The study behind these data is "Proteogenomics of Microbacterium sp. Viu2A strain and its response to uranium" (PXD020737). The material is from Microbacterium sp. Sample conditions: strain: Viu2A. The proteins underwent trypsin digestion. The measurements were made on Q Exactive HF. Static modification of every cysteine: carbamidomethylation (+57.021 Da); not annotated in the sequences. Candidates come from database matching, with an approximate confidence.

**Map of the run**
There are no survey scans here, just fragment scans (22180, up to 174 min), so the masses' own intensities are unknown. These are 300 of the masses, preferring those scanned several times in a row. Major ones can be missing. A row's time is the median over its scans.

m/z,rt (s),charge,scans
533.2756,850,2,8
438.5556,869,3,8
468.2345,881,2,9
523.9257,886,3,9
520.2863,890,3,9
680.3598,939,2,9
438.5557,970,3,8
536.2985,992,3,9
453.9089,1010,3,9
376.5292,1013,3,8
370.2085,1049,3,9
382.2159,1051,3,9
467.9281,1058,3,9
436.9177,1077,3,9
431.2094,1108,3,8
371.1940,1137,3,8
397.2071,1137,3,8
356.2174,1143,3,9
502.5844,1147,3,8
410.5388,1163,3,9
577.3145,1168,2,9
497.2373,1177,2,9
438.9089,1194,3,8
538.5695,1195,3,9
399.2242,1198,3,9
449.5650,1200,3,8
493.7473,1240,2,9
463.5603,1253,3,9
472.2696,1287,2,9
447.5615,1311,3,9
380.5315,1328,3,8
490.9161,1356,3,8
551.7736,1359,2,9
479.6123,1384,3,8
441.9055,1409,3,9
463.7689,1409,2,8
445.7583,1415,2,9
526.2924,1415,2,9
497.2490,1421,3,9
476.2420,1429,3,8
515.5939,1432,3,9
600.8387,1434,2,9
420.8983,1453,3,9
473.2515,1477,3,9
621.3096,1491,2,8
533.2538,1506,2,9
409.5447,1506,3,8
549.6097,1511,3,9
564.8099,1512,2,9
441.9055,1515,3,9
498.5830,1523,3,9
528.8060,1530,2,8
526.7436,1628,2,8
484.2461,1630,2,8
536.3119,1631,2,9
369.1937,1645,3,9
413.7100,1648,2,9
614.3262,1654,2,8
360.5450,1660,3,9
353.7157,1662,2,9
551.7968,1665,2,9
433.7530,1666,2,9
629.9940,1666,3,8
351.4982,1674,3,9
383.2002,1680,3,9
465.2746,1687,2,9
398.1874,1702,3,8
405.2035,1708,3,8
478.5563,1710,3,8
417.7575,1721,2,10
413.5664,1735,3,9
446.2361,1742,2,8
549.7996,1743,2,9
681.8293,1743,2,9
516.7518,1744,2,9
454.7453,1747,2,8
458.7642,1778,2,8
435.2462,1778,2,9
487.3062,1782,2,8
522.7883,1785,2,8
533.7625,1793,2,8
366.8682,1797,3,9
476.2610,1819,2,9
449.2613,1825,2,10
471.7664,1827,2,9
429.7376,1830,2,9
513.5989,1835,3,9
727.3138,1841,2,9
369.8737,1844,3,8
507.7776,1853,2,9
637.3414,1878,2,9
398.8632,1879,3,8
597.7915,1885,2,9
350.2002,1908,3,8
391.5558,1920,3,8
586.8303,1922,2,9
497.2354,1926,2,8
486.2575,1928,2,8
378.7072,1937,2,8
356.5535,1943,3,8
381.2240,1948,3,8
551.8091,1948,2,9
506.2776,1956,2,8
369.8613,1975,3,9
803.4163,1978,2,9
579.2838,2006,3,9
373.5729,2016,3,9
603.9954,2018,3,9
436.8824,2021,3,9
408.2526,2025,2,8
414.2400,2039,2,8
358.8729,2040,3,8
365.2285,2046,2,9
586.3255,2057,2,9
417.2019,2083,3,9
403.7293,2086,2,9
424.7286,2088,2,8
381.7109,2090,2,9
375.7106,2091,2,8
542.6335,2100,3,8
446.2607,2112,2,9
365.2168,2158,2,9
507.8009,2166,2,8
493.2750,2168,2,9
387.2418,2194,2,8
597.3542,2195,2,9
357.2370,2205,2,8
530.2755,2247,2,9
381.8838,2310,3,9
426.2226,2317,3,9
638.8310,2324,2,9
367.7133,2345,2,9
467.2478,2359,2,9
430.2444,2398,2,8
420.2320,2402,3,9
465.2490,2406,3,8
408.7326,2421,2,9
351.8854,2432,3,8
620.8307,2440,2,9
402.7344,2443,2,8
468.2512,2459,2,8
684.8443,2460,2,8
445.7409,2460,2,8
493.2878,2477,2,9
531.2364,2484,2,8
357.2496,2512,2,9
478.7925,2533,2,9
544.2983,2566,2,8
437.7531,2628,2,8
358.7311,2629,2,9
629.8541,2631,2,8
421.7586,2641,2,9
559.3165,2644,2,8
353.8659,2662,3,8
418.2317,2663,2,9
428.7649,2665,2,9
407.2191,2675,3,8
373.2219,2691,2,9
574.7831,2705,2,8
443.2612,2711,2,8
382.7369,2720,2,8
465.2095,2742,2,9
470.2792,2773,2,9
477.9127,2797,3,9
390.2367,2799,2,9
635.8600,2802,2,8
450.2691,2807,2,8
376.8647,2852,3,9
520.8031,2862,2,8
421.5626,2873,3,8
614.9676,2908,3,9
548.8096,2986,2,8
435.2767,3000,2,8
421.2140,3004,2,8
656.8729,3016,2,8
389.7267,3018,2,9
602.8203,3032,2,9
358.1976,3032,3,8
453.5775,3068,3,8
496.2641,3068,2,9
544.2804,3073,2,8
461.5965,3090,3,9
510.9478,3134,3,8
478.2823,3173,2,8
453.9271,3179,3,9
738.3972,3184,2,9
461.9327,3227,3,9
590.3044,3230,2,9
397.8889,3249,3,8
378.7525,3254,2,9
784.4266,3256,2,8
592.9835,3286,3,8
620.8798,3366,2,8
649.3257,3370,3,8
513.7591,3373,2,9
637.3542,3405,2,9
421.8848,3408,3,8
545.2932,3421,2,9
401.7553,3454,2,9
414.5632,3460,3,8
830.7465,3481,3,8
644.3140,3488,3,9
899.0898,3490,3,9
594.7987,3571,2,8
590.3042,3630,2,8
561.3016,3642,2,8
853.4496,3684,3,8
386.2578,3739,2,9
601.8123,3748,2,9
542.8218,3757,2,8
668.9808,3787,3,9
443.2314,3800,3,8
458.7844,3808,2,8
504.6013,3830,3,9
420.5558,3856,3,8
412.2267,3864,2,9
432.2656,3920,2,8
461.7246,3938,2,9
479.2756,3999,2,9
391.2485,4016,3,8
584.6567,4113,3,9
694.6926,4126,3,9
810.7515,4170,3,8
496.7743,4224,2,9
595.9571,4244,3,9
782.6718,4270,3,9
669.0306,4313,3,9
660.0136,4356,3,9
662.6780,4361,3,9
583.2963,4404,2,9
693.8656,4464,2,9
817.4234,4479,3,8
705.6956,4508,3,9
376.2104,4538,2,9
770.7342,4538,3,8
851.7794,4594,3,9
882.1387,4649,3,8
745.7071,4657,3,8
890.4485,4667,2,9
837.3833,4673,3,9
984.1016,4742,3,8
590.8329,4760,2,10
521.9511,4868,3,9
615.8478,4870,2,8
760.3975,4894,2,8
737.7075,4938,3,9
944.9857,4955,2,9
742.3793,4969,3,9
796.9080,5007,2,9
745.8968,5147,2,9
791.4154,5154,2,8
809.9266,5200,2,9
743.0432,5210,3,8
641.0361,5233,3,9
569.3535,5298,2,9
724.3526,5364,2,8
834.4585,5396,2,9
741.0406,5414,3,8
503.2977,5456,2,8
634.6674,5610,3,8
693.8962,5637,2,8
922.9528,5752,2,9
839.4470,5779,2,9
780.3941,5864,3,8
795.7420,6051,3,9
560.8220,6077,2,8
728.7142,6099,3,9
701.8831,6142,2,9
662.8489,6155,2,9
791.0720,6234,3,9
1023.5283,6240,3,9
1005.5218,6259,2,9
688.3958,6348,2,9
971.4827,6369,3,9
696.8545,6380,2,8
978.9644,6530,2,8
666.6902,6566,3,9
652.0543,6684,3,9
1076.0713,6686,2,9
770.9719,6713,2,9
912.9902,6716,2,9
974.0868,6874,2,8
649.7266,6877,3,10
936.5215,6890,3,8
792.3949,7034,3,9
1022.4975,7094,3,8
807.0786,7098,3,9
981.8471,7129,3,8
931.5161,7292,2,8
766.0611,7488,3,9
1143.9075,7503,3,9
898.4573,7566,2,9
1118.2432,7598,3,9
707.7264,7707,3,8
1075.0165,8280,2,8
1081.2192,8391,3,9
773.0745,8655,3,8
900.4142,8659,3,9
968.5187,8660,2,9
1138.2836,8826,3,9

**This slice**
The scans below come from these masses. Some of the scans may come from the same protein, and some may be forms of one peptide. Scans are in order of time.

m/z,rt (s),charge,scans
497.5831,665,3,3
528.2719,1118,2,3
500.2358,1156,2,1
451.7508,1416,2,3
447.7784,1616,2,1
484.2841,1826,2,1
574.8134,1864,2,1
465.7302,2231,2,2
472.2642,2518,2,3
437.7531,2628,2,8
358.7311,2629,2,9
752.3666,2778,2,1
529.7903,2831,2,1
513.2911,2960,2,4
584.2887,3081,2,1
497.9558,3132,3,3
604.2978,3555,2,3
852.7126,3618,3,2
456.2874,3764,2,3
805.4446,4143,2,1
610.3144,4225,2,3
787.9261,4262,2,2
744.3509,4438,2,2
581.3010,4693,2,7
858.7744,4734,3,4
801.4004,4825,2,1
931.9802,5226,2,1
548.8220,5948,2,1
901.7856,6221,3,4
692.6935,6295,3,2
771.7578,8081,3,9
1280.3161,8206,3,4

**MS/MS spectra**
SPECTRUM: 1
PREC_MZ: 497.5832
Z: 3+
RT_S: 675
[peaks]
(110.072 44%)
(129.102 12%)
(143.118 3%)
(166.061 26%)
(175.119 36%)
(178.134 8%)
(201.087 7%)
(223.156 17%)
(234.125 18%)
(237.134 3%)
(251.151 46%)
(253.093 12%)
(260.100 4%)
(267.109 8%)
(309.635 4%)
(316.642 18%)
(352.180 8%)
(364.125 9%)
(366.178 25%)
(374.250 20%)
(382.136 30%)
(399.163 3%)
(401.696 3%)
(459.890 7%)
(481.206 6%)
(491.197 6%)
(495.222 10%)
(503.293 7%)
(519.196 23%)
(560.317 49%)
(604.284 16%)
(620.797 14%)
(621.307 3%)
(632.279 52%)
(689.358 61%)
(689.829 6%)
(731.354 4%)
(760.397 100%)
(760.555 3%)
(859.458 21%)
Candidates, best first: {"LHDEHVAEGEAKR": 0.99}
Source protein: DivIVA domain-containing protein (NMQ05_07210, A0ACD4B9V8, Microbacterium maritypicum)
Fragment matches: 110.072 [imm(H)], 175.119 [y1], 201.087 [int AE], 223.156 [a2], 237.134 [int HV], 251.151 [b2], 253.093 [int HD], 267.109 [int EH], 316.642 [b5^2], 364.125 [int HDE-H2O], 366.178 [b3], 374.250 [y3], 382.136 [int HDE], 401.696 [b7^2], 459.890 [y12^3], 481.206 [int DEHV], 495.222 [b4], 503.293 [y4], 519.196 [int HDEH], 560.317 [y5], 604.284 [a5], 620.797 [y11^2], 632.279 [b5], 689.358 [y6], 731.354 [b6], 760.397 [y7], 859.458 [y8]

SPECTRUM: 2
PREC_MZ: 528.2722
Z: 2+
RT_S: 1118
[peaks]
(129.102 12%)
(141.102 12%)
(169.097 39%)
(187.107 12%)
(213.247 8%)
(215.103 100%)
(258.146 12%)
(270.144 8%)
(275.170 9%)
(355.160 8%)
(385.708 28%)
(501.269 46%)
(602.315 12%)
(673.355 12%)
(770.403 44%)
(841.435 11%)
Candidates, best first: {"VDAPATPEQK": 0.99}
Source protein: Phosphoglucomutase (Alpha-D-glucose-1,6-bisphosphate-dependent) (pgm, A0ACD4B4C6, Microbacterium maritypicum)
Fragment matches: 129.102 [y1-H2O], 141.102 [int AP-CO], 169.097 [int AP], 187.107 [a2], 215.103 [b2], 258.146 [a3], 270.144 [int PAT], 275.170 [y2], 355.160 [int PEQ], 385.708 [y7^2], 501.269 [y4], 602.315 [y5], 673.355 [y6], 770.403 [y7], 841.435 [y8]

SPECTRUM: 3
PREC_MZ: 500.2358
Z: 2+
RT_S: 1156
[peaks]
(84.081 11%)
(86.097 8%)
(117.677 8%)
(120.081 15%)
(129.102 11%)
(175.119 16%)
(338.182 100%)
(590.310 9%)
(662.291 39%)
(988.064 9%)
Candidates, best first: {"NFERDYR": 0.85}
Source protein: DivIVA domain-containing protein (NMQ05_07210, A0ACD4B9V8, Microbacterium maritypicum)
Fragment matches: 120.081 [imm(F)], 175.119 [y1], 338.182 [y2], 662.291 [b5]

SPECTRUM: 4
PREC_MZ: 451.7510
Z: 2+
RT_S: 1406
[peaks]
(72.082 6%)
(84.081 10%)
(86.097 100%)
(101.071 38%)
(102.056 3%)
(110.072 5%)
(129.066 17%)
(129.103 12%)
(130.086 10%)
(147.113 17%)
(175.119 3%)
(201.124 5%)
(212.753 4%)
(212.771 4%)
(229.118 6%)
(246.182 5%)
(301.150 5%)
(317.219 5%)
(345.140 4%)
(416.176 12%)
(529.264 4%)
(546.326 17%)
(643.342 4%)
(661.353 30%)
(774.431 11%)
Candidates, best first: {"GALDTQAVK": 0.99}
Source protein: Small ribosomal subunit protein uS12 (rpsL, A0A147F007, Microbacterium testaceum)
Fragment matches: 72.082 [imm(V)], 84.081 [imm(K-NH3)], 86.097 [imm(L/I)], 101.071 [a2], 129.066 [b2], 129.103 [y1-H2O], 130.086 [y1-NH3], 147.113 [y1], 201.124 [int LD-CO], 229.118 [int LD], 246.182 [y2], 301.150 [int TQA], 317.219 [y3], 345.140 [int DTQ], 416.176 [int DTQA], 546.326 [y5], 643.342 [y6-H2O], 661.353 [y6], 774.431 [y7]

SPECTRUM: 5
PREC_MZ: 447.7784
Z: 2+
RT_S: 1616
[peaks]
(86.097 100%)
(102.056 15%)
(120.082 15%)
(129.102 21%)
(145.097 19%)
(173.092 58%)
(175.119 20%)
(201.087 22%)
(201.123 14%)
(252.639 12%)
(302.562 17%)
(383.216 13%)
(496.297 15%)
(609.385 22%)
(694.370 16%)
Candidates, best first: {"TAIIIAHR": 0.95}
Source protein: ABC transporter ATP-binding protein (PWF71_04830, A0AAJ5VCY7, Microbacterium maritypicum)
Fragment matches: 86.097 [imm(L/I)], 145.097 [a2], 173.092 [b2], 175.119 [y1], 383.216 [y3], 496.297 [y4], 609.385 [y5]

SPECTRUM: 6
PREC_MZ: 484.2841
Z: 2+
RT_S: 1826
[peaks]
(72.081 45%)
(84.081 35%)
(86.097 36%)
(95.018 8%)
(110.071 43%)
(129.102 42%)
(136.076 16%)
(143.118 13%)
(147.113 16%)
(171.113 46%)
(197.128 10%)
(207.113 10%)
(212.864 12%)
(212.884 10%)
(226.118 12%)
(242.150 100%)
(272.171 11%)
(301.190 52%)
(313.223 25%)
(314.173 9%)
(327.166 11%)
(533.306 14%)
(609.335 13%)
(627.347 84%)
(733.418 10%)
Candidates, best first: {"LGAVPGATPGK": 0.99}
Source protein: Transcriptional regulator (F6W70_02555, A0AAD3X316, Microbacterium maritypicum)
Fragment matches: 72.081 [imm(V)], 84.081 [imm(K-NH3)], 86.097 [imm(L/I)], 129.102 [y1-H2O], 143.118 [a2], 147.113 [y1], 171.113 [b2], 197.128 [int VP], 226.118 [int PGA], 242.150 [b3], 301.190 [y3], 314.173 [y7^2], 327.166 [int PGAT], 609.335 [y7-H2O], 627.347 [y7]

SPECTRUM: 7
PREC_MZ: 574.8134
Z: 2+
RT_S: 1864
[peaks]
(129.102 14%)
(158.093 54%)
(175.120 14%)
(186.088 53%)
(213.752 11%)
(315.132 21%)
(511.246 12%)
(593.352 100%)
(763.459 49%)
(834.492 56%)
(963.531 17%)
Candidates, best first: {"NAEAGIPAHIR": 0.99}
Source protein: Polyphosphate kinase (ppk, A0AAJ5V9S4, Microbacterium maritypicum)
Fragment matches: 158.093 [a2], 175.120 [y1], 186.088 [b2], 315.132 [b3], 593.352 [y5], 763.459 [y7], 834.492 [y8], 963.531 [y9]

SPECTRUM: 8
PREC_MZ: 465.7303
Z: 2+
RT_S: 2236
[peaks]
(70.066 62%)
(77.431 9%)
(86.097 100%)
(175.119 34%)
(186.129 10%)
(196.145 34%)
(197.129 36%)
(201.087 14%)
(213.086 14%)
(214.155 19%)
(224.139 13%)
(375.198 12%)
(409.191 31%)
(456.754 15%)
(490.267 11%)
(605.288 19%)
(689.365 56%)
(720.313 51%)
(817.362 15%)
Candidates, best first: {"LPDDLSDR": 0.99}
Source protein: Uracil phosphoribosyltransferase (upp, A0ACD4B8R1, Microbacterium maritypicum)
Fragment matches: 70.066 [imm(P)], 86.097 [imm(L/I)], 175.119 [y1], 213.086 [int PD], 409.191 [y7^2], 490.267 [y4], 605.288 [y5], 720.313 [y6], 817.362 [y7]

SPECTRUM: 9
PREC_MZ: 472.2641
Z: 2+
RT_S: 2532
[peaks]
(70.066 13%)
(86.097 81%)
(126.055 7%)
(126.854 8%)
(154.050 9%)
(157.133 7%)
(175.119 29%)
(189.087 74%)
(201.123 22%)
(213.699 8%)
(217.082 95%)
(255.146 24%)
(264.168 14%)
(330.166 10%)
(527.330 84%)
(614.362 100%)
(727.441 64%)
Candidates, best first: {"SEISPAALR": 0.99}
Source protein: Tetratricopeptide repeat protein (NMQ05_09540, A0ACD4B1L1, Microbacterium maritypicum)
Fragment matches: 70.066 [imm(P)], 86.097 [imm(L/I)], 175.119 [y1], 189.087 [a2], 201.123 [int IS], 217.082 [b2], 264.168 [y5^2], 330.166 [b3], 527.330 [y5], 614.362 [y6], 727.441 [y7]

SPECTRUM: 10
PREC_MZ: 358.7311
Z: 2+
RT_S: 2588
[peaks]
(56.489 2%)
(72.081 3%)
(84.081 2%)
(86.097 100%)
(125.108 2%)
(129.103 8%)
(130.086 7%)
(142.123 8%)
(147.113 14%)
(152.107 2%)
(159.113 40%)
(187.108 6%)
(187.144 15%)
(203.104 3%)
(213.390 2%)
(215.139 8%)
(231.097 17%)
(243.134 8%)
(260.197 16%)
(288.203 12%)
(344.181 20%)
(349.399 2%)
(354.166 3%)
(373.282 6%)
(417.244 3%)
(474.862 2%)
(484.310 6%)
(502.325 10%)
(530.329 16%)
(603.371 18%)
Candidates, best first: no reliable match

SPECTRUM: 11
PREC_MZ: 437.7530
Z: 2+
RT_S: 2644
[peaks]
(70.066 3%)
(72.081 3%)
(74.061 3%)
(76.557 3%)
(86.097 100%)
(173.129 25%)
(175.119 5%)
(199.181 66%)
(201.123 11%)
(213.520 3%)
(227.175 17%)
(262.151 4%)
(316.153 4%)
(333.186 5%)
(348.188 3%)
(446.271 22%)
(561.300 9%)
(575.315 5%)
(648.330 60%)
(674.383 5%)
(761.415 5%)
Candidates, best first: {"LLSDIASR": 0.99}
Source protein: Beta sliding clamp (MLI01_01620, A0A4Y4B4R4, Microbacterium maritypicum)
Fragment matches: 86.097 [imm(L/I)], 173.129 [int LS-CO], 175.119 [y1], 199.181 [a2], 201.123 [int LS], 227.175 [b2], 262.151 [y2], 316.153 [y6-NH3^2], 333.186 [y3], 446.271 [y4], 561.300 [y5], 648.330 [y6], 761.415 [y7]

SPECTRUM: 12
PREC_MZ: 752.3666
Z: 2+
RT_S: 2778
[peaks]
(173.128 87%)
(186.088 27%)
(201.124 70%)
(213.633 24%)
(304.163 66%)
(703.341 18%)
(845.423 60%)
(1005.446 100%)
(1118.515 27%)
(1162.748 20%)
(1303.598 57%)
Candidates, best first: {"TVGQICAANGIDER": 0.90}
Source protein: Carboxymuconolactone decarboxylase family protein (PWF71_10350, A0AAJ5SM16, Microbacterium maritypicum)
Fragment matches: 173.128 [a2], 186.088 [int GQ], 201.124 [b2], 304.163 [y2], 703.341 [y6], 845.423 [y8], 1005.446 [y9], 1118.515 [y10], 1303.598 [y12]

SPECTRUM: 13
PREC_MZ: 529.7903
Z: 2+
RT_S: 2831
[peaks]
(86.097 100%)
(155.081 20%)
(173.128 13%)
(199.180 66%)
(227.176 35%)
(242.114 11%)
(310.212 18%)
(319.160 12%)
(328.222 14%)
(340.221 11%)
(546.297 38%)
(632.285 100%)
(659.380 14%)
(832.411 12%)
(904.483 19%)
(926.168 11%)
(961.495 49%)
Candidates, best first: {"LLTVPTDDGK": 0.90}
Source protein: Threonine aldolase (MLI01_26260, A0A4Y4B7D6, Microbacterium maritypicum)
Fragment matches: 86.097 [imm(L/I)], 199.180 [a2], 227.176 [b2], 310.212 [b3-H2O], 319.160 [y3], 328.222 [b3], 632.285 [y6], 832.411 [y8]

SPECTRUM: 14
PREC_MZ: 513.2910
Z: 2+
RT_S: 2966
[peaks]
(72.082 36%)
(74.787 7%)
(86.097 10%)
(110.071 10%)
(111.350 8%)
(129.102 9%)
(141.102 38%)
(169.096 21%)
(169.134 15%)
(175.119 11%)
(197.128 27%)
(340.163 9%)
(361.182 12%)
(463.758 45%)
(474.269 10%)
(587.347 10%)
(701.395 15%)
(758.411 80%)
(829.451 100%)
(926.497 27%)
Candidates, best first: {"VPAGNLLGER": 0.99}
Source protein: Acyl-CoA dehydrogenase family protein (NMQ05_09255, A0ACD4B1F0, Microbacterium maritypicum)
Fragment matches: 72.082 [imm(V)], 86.097 [imm(L/I)], 141.102 [int PA-CO], 169.096 [int PA], 169.134 [a2], 175.119 [y1], 197.128 [b2], 340.163 [int PAGN], 361.182 [y3], 463.758 [y9^2], 474.269 [y4], 587.347 [y5], 701.395 [y6], 758.411 [y7], 829.451 [y8], 926.497 [y9]

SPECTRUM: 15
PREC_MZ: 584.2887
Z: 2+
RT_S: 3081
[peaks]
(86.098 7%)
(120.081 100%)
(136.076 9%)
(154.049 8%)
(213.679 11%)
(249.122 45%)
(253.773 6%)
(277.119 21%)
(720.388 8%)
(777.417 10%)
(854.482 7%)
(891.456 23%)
Candidates, best first: {"FENGPYELAK": 0.90}
Source protein: Pyruvate kinase (pyk, A0AAD4A091, Microbacterium maritypicum)
Fragment matches: 86.098 [imm(L/I)], 120.081 [imm(F)], 136.076 [imm(Y)], 249.122 [a2], 277.119 [b2], 720.388 [y6], 777.417 [y7], 891.456 [y8]

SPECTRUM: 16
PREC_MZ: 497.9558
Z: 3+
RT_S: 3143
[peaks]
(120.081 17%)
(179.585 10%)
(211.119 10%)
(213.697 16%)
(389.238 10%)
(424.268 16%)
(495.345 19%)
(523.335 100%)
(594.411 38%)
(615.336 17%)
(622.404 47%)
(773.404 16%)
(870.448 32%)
Candidates, best first: {"ARPVVVPSAPELEK": 0.90}
Source protein: Pyruvate dehydrogenase [ubiquinone] (poxB, A0A4Y4B5I4, Microbacterium maritypicum)
Fragment matches: 211.119 [b2-NH3], 389.238 [y3], 424.268 [b4], 523.335 [b5], 594.411 [a6], 615.336 [y5], 622.404 [b6], 773.404 [y7], 870.448 [y8]

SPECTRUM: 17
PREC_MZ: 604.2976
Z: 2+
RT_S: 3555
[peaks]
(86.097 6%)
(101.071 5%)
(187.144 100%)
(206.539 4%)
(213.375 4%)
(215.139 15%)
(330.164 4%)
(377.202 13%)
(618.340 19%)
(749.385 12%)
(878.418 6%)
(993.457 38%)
Candidates, best first: {"TLDEMGALTEK": 0.99}
Source protein: Extracellular solute-binding protein (PWF71_13310, A0AAJ5V9D1, Microbacterium maritypicum)
Fragment matches: 86.097 [imm(L/I)], 187.144 [a2], 215.139 [b2], 330.164 [b3], 377.202 [y3], 618.340 [y6], 749.385 [y7], 878.418 [y8], 993.457 [y9]

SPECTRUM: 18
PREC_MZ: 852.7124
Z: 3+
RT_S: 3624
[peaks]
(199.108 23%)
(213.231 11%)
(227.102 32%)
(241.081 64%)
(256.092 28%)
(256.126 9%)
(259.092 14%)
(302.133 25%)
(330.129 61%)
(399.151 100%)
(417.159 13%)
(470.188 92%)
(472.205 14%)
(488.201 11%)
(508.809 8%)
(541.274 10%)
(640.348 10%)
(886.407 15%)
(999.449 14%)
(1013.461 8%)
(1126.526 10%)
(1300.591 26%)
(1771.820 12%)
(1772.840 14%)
Candidates, best first: {"[Acetyl]-TDASAAPEPASTDSSLEEDVHEQK": 0.90}
Source protein: Lysine--tRNA ligase (lysS, A0ACD4B866, Microbacterium maritypicum)
Fragment matches: 199.108 [int PE-CO], 227.102 [int PE], 241.081 [b2-H2O], 259.092 [b2], 302.133 [a3], 330.129 [b3], 399.151 [b4-H2O], 417.159 [b4], 470.188 [b5-H2O], 472.205 [int PASTD], 488.201 [b5], 541.274 [y4], 640.348 [y5], 886.407 [y16^2], 999.449 [y18^2], 1013.461 [y8], 1126.526 [y9], 1300.591 [y11], 1771.820 [y16]

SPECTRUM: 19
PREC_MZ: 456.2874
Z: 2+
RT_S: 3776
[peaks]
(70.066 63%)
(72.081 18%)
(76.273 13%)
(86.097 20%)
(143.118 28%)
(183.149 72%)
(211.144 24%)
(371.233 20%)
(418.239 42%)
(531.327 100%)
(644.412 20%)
Candidates, best first: {"AVPILSVGR": 0.99}
Source protein: histidine kinase (F6W70_06040, A0AAD3X433, Microbacterium maritypicum)
Fragment matches: 70.066 [imm(P)], 72.081 [imm(V)], 86.097 [imm(L/I)], 143.118 [a2], 183.149 [int PI-CO], 211.144 [int PI], 371.233 [y7^2], 418.239 [y4], 531.327 [y5], 644.412 [y6]

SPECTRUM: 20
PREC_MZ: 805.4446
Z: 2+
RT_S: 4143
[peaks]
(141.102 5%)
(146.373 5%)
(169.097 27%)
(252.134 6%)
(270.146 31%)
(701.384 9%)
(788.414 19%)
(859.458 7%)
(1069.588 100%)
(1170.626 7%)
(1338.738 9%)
Candidates, best first: {"TGLPATPIASPSDAAIK": 0.90}
Source protein: Endolytic murein transglycosylase (mltG, A0AAD3X4Y1, Microbacterium maritypicum)
Fragment matches: 141.102 [int PA-CO], 169.097 [int PA], 252.134 [int PAT-H2O], 270.146 [int PAT], 701.384 [y7], 788.414 [y8], 859.458 [y9], 1069.588 [y11], 1170.626 [y12], 1338.738 [y14]

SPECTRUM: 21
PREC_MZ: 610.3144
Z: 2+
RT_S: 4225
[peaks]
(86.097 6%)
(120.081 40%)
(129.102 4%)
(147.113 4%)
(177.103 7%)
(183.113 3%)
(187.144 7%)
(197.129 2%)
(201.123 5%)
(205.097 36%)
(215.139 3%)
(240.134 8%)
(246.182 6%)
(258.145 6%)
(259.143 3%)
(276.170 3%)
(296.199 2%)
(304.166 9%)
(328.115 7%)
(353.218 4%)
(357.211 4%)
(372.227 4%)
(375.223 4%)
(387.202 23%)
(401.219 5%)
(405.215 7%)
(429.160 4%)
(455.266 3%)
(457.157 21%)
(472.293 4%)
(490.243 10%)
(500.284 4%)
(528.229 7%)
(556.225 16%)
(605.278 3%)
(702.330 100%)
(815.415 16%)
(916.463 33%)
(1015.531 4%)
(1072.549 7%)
Candidates, best first: {"FGVTIPDDEVK": 0.99}
Source protein: Acyl carrier protein (NMQ05_08230, A0ACD4BAD9, Microbacterium maritypicum)
Fragment matches: 86.097 [imm(L/I)], 120.081 [imm(F)], 129.102 [y1-H2O], 147.113 [y1], 177.103 [a2], 183.113 [int VT-H2O], 187.144 [int TI-CO], 197.129 [int TI-H2O], 201.123 [int VT], 205.097 [b2], 215.139 [int TI], 240.134 [int GVT-H2O], 246.182 [y2], 258.145 [int GVT], 276.170 [a3], 304.166 [b3], 328.115 [int PDD], 357.211 [y3-H2O], 375.223 [y3], 387.202 [b4-H2O], 405.215 [b4], 457.157 [int PDDE], 500.284 [b5-H2O], 556.225 [int PDDEV], 605.278 [y5], 702.330 [y6], 815.415 [y7], 916.463 [y8], 1015.531 [y9], 1072.549 [y10]

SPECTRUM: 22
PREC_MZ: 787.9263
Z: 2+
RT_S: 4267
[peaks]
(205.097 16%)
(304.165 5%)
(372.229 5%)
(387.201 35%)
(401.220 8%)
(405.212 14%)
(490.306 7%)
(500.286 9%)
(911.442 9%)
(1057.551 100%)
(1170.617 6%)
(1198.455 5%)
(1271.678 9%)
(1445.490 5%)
Compared with scan 21, the neutral mass is about 355.22 Da heavier. The peaks in common include scan 21's b2, b3 and b4. Moved by the same mass: scan 21's y6 to 1057.551 (y9 here), y8 to 1271.678 (y11 here).
Candidates, best first: {"FGVTIPDDEVKNLK": 0.90}
Source protein: Acyl carrier protein (NMQ05_08230, A0ACD4BAD9, Microbacterium maritypicum)
Fragment matches: 205.097 [b2], 304.165 [b3], 387.201 [b4-H2O], 405.212 [b4], 500.286 [b5-H2O], 1057.551 [y9], 1271.678 [y11]

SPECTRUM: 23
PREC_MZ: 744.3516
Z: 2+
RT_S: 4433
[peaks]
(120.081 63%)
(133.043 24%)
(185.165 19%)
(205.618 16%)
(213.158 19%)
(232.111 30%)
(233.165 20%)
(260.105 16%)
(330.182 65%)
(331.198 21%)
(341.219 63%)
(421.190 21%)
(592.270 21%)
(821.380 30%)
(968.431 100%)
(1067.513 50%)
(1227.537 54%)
Candidates, best first: {"FLCVFTQSGDSAR": 0.90}
Source protein: Pyruvate kinase (pyk, A0AAD4A091, Microbacterium maritypicum)
Fragment matches: 120.081 [imm(F)], 133.043 [imm(C(cam))], 232.111 [int CV-CO], 233.165 [a2], 260.105 [int CV], 421.190 [b3], 592.270 [y6], 821.380 [y8], 968.431 [y9], 1067.513 [y10], 1227.537 [y11]

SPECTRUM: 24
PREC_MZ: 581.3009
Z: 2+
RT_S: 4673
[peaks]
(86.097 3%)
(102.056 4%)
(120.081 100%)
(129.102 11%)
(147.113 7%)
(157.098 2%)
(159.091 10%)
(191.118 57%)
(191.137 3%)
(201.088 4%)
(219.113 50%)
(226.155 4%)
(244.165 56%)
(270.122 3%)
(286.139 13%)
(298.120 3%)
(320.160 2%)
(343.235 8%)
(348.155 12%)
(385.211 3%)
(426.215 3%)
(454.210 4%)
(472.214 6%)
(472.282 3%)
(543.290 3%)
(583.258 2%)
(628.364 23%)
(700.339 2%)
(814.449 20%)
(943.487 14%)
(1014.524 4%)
Candidates, best first: {"FAEWGVEVPK": 0.99}
Source protein: a variant or close relative of Extracellular solute-binding protein (PWF71_13310, A0AAJ5V9D1, Microbacterium maritypicum)
Fragment matches: 102.056 [imm(E)], 120.081 [imm(F)], 129.102 [y1-H2O], 147.113 [y1], 157.098 [int GV], 159.091 [imm(W)], 191.118 [a2], 201.088 [int AE], 219.113 [b2], 226.155 [y2-H2O], 244.165 [y2], 286.139 [int GVE], 320.160 [a3], 343.235 [y3], 348.155 [b3], 385.211 [int GVEV], 472.282 [y4], 628.364 [y6], 814.449 [y7], 943.487 [y8], 1014.524 [y9]

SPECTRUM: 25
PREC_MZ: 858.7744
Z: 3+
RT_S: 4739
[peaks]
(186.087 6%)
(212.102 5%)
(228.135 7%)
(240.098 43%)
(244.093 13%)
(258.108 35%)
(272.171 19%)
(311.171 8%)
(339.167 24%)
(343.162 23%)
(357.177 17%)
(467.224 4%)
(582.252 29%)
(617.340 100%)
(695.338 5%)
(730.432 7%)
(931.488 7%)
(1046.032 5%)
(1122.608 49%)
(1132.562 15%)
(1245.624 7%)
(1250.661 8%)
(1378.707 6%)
Candidates, best first: {"EQVQDIIGQGQQQPTGHIPFTPR": 0.90}
Source protein: ATP-dependent Clp protease ATP-binding protein (F6W70_02015, A0A4Y4BBA9, Microbacterium maritypicum)
Fragment matches: 186.087 [int GQ], 228.135 [int QV], 240.098 [b2-H2O], 244.093 [int QD], 258.108 [b2], 272.171 [y2], 339.167 [b3-H2O], 343.162 [int VQD], 357.177 [b3], 467.224 [b4-H2O], 582.252 [b5-H2O], 617.340 [y5], 695.338 [b6-H2O], 730.432 [y6], 931.488 [y17^2], 1122.608 [y10], 1250.661 [y11], 1378.707 [y12]

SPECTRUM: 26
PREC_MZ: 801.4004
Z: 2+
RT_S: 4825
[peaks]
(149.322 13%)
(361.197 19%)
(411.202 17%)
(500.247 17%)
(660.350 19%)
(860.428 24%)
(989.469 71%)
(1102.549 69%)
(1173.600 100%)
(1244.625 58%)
Candidates, best first: {"TGAQAAIEAEGLEWR": 0.99}
Source protein: Orotate phosphoribosyltransferase (pyrE, A0A4Y4BE23, Microbacterium maritypicum)
Fragment matches: 361.197 [y2], 411.202 [b5-H2O], 500.247 [b6], 660.350 [y5], 860.428 [y7], 989.469 [y8], 1102.549 [y9], 1173.600 [y10], 1244.625 [y11]

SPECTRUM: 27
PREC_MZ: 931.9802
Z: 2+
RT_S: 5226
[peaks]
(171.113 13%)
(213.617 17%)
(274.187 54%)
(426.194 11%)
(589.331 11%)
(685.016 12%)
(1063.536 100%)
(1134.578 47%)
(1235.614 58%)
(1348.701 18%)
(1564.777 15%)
Candidates, best first: {"AVGASELTAPDYVSIDVR": 0.90}
Source protein: Serine/threonine protein phosphatase (MLI01_13900, A0A4Y4B3U9, Microbacterium maritypicum)
Fragment matches: 171.113 [b2], 274.187 [y2], 589.331 [y5], 1063.536 [y9], 1134.578 [y10], 1235.614 [y11], 1348.701 [y12], 1564.777 [y14]

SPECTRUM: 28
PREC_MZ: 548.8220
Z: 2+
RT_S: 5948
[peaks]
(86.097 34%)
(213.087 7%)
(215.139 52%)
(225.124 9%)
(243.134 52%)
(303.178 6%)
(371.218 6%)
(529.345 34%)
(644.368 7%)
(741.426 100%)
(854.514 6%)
Candidates, best first: {"ELLPDLLAGR": 0.99}
Source protein: Acyl-CoA dehydrogenase family protein (NMQ05_09255, A0ACD4B1F0, Microbacterium maritypicum)
Fragment matches: 86.097 [imm(L/I)], 213.087 [int PD], 215.139 [a2], 225.124 [b2-H2O], 243.134 [b2], 303.178 [y3], 371.218 [y7^2], 529.345 [y5], 644.368 [y6], 741.426 [y7], 854.514 [y8]

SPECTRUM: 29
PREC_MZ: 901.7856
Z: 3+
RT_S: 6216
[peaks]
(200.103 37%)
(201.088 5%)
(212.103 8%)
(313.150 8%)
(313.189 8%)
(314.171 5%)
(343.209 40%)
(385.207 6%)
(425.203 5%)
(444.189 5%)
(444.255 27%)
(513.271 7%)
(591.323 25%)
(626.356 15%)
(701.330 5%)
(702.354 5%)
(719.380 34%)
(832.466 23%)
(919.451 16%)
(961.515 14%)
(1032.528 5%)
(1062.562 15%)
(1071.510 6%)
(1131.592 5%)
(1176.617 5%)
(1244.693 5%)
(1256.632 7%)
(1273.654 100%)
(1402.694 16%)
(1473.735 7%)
Candidates, best first: not identified

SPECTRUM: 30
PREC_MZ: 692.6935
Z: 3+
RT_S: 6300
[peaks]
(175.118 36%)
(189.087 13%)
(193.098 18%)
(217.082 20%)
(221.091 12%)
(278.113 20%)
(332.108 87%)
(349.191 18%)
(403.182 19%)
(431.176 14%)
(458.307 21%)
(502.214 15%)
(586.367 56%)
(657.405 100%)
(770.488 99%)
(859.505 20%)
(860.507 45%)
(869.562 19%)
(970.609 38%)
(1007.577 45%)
Candidates, best first: no confident match
Some peaks fit a peptide that may have been co-isolated: TDDVAGDGTTTATVLAQALVR (3+), giving 175.118 [y1], 217.082 [b2], 332.108 [b3], 431.176 [b4], 458.307 [y4], 502.214 [b5], 586.367 [y5], 657.405 [y6], 770.488 [y7], 869.562 [y8], 970.609 [y9]

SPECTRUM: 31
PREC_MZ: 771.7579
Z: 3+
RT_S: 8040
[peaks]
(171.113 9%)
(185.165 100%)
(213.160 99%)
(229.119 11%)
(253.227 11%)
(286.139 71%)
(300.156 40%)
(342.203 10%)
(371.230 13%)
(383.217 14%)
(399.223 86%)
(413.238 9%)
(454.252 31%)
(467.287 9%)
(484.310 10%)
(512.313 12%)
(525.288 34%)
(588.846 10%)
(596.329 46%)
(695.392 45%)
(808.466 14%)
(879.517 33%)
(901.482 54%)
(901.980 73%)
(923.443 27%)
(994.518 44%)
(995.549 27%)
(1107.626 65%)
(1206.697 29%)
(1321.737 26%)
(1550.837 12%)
Candidates, best first: no peptide assigned

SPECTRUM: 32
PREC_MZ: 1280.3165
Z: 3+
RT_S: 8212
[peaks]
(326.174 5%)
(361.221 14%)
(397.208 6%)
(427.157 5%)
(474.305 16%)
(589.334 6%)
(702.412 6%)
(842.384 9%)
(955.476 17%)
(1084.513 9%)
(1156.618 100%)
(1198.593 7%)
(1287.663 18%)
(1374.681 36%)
Candidates, best first: unidentified

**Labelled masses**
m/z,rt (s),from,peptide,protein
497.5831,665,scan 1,LHDEHVAEGEAKR,DivIVA domain-containing protein (A0ACD4B9V8)
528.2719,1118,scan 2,VDAPATPEQK,pgm
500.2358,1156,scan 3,NFERDYR,DivIVA domain-containing protein (A0ACD4B9V8)
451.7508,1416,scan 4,GALDTQAVK,rpsL
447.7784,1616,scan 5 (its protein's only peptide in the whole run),TAIIIAHR,ABC transporter ATP-binding protein (A0AAJ5VCY7) (rests on one peptide)
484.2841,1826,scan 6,LGAVPGATPGK,Transcriptional regulator (A0AAD3X316)
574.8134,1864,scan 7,NAEAGIPAHIR,ppk
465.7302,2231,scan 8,LPDDLSDR,upp
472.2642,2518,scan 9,SEISPAALR,Tetratricopeptide repeat protein (A0ACD4B1L1)
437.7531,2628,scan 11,LLSDIASR,Beta sliding clamp (A0A4Y4B4R4)
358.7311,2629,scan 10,unlabelled,-
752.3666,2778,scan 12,TVGQICAANGIDER,Carboxymuconolactone decarboxylase family protein (A0AAJ5SM16)
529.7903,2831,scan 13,LLTVPTDDGK,Threonine aldolase (A0A4Y4B7D6)
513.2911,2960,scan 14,VPAGNLLGER,Acyl-CoA dehydrogenase family protein (A0ACD4B1F0)
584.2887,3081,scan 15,FENGPYELAK,pyk
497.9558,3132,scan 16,ARPVVVPSAPELEK,poxB
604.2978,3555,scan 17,TLDEMGALTEK,Extracellular solute-binding protein (A0AAJ5V9D1)
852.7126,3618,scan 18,[Acetyl]-TDASAAPEPASTDSSLEEDVHEQK,lysS
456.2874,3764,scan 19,AVPILSVGR,histidine kinase (A0AAD3X433)
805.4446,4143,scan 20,TGLPATPIASPSDAAIK,mltG
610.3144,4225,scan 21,FGVTIPDDEVK,Acyl carrier protein (A0ACD4BAD9)
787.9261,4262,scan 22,FGVTIPDDEVKNLK,Acyl carrier protein (A0ACD4BAD9)
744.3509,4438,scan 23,FLCVFTQSGDSAR,pyk
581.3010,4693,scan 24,FAEWGVEVPK,a variant or close relative of Extracellular solute-binding protein (A0AAJ5V9D1)
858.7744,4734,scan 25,EQVQDIIGQGQQQPTGHIPFTPR,ATP-dependent Clp protease ATP-binding protein (A0A4Y4BBA9)
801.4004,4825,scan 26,TGAQAAIEAEGLEWR,pyrE
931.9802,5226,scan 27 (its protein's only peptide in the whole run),AVGASELTAPDYVSIDVR,Serine/threonine protein phosphatase (A0A4Y4B3U9) (rests on one peptide)
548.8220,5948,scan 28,ELLPDLLAGR,Acyl-CoA dehydrogenase family protein (A0ACD4B1F0)
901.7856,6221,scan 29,unlabelled,-
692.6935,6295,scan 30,unlabelled,-
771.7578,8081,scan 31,unlabelled,-
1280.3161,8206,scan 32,unlabelled,-

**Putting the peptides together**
- Scans 1 and 3: 2 peptides of DivIVA domain-containing protein (NMQ05_07210, A0ACD4B9V8, Microbacterium maritypicum). These scans cover residues 104-116 and 161-167 of its 198 residues.
- Scans 14 and 28: 2 peptides of Acyl-CoA dehydrogenase family protein (NMQ05_09255, A0ACD4B1F0, Microbacterium maritypicum). These scans cover residues 108-117 and 220-229 of its 382 residues.
- Scans 15 and 23: 2 peptides of Pyruvate kinase (pyk, A0AAD4A091, Microbacterium maritypicum). These scans cover residues 77-86 and 369-381 of its 482 residues.
- Scans 17 and 24: 2 peptides of Extracellular solute-binding protein (PWF71_13310, A0AAJ5V9D1, Microbacterium maritypicum) or of its close relatives.
- Scans 21 and 22: 2 peptides of Acyl carrier protein (NMQ05_08230, A0ACD4BAD9, Microbacterium maritypicum). These scans cover residues 55-68 of its 82 residues.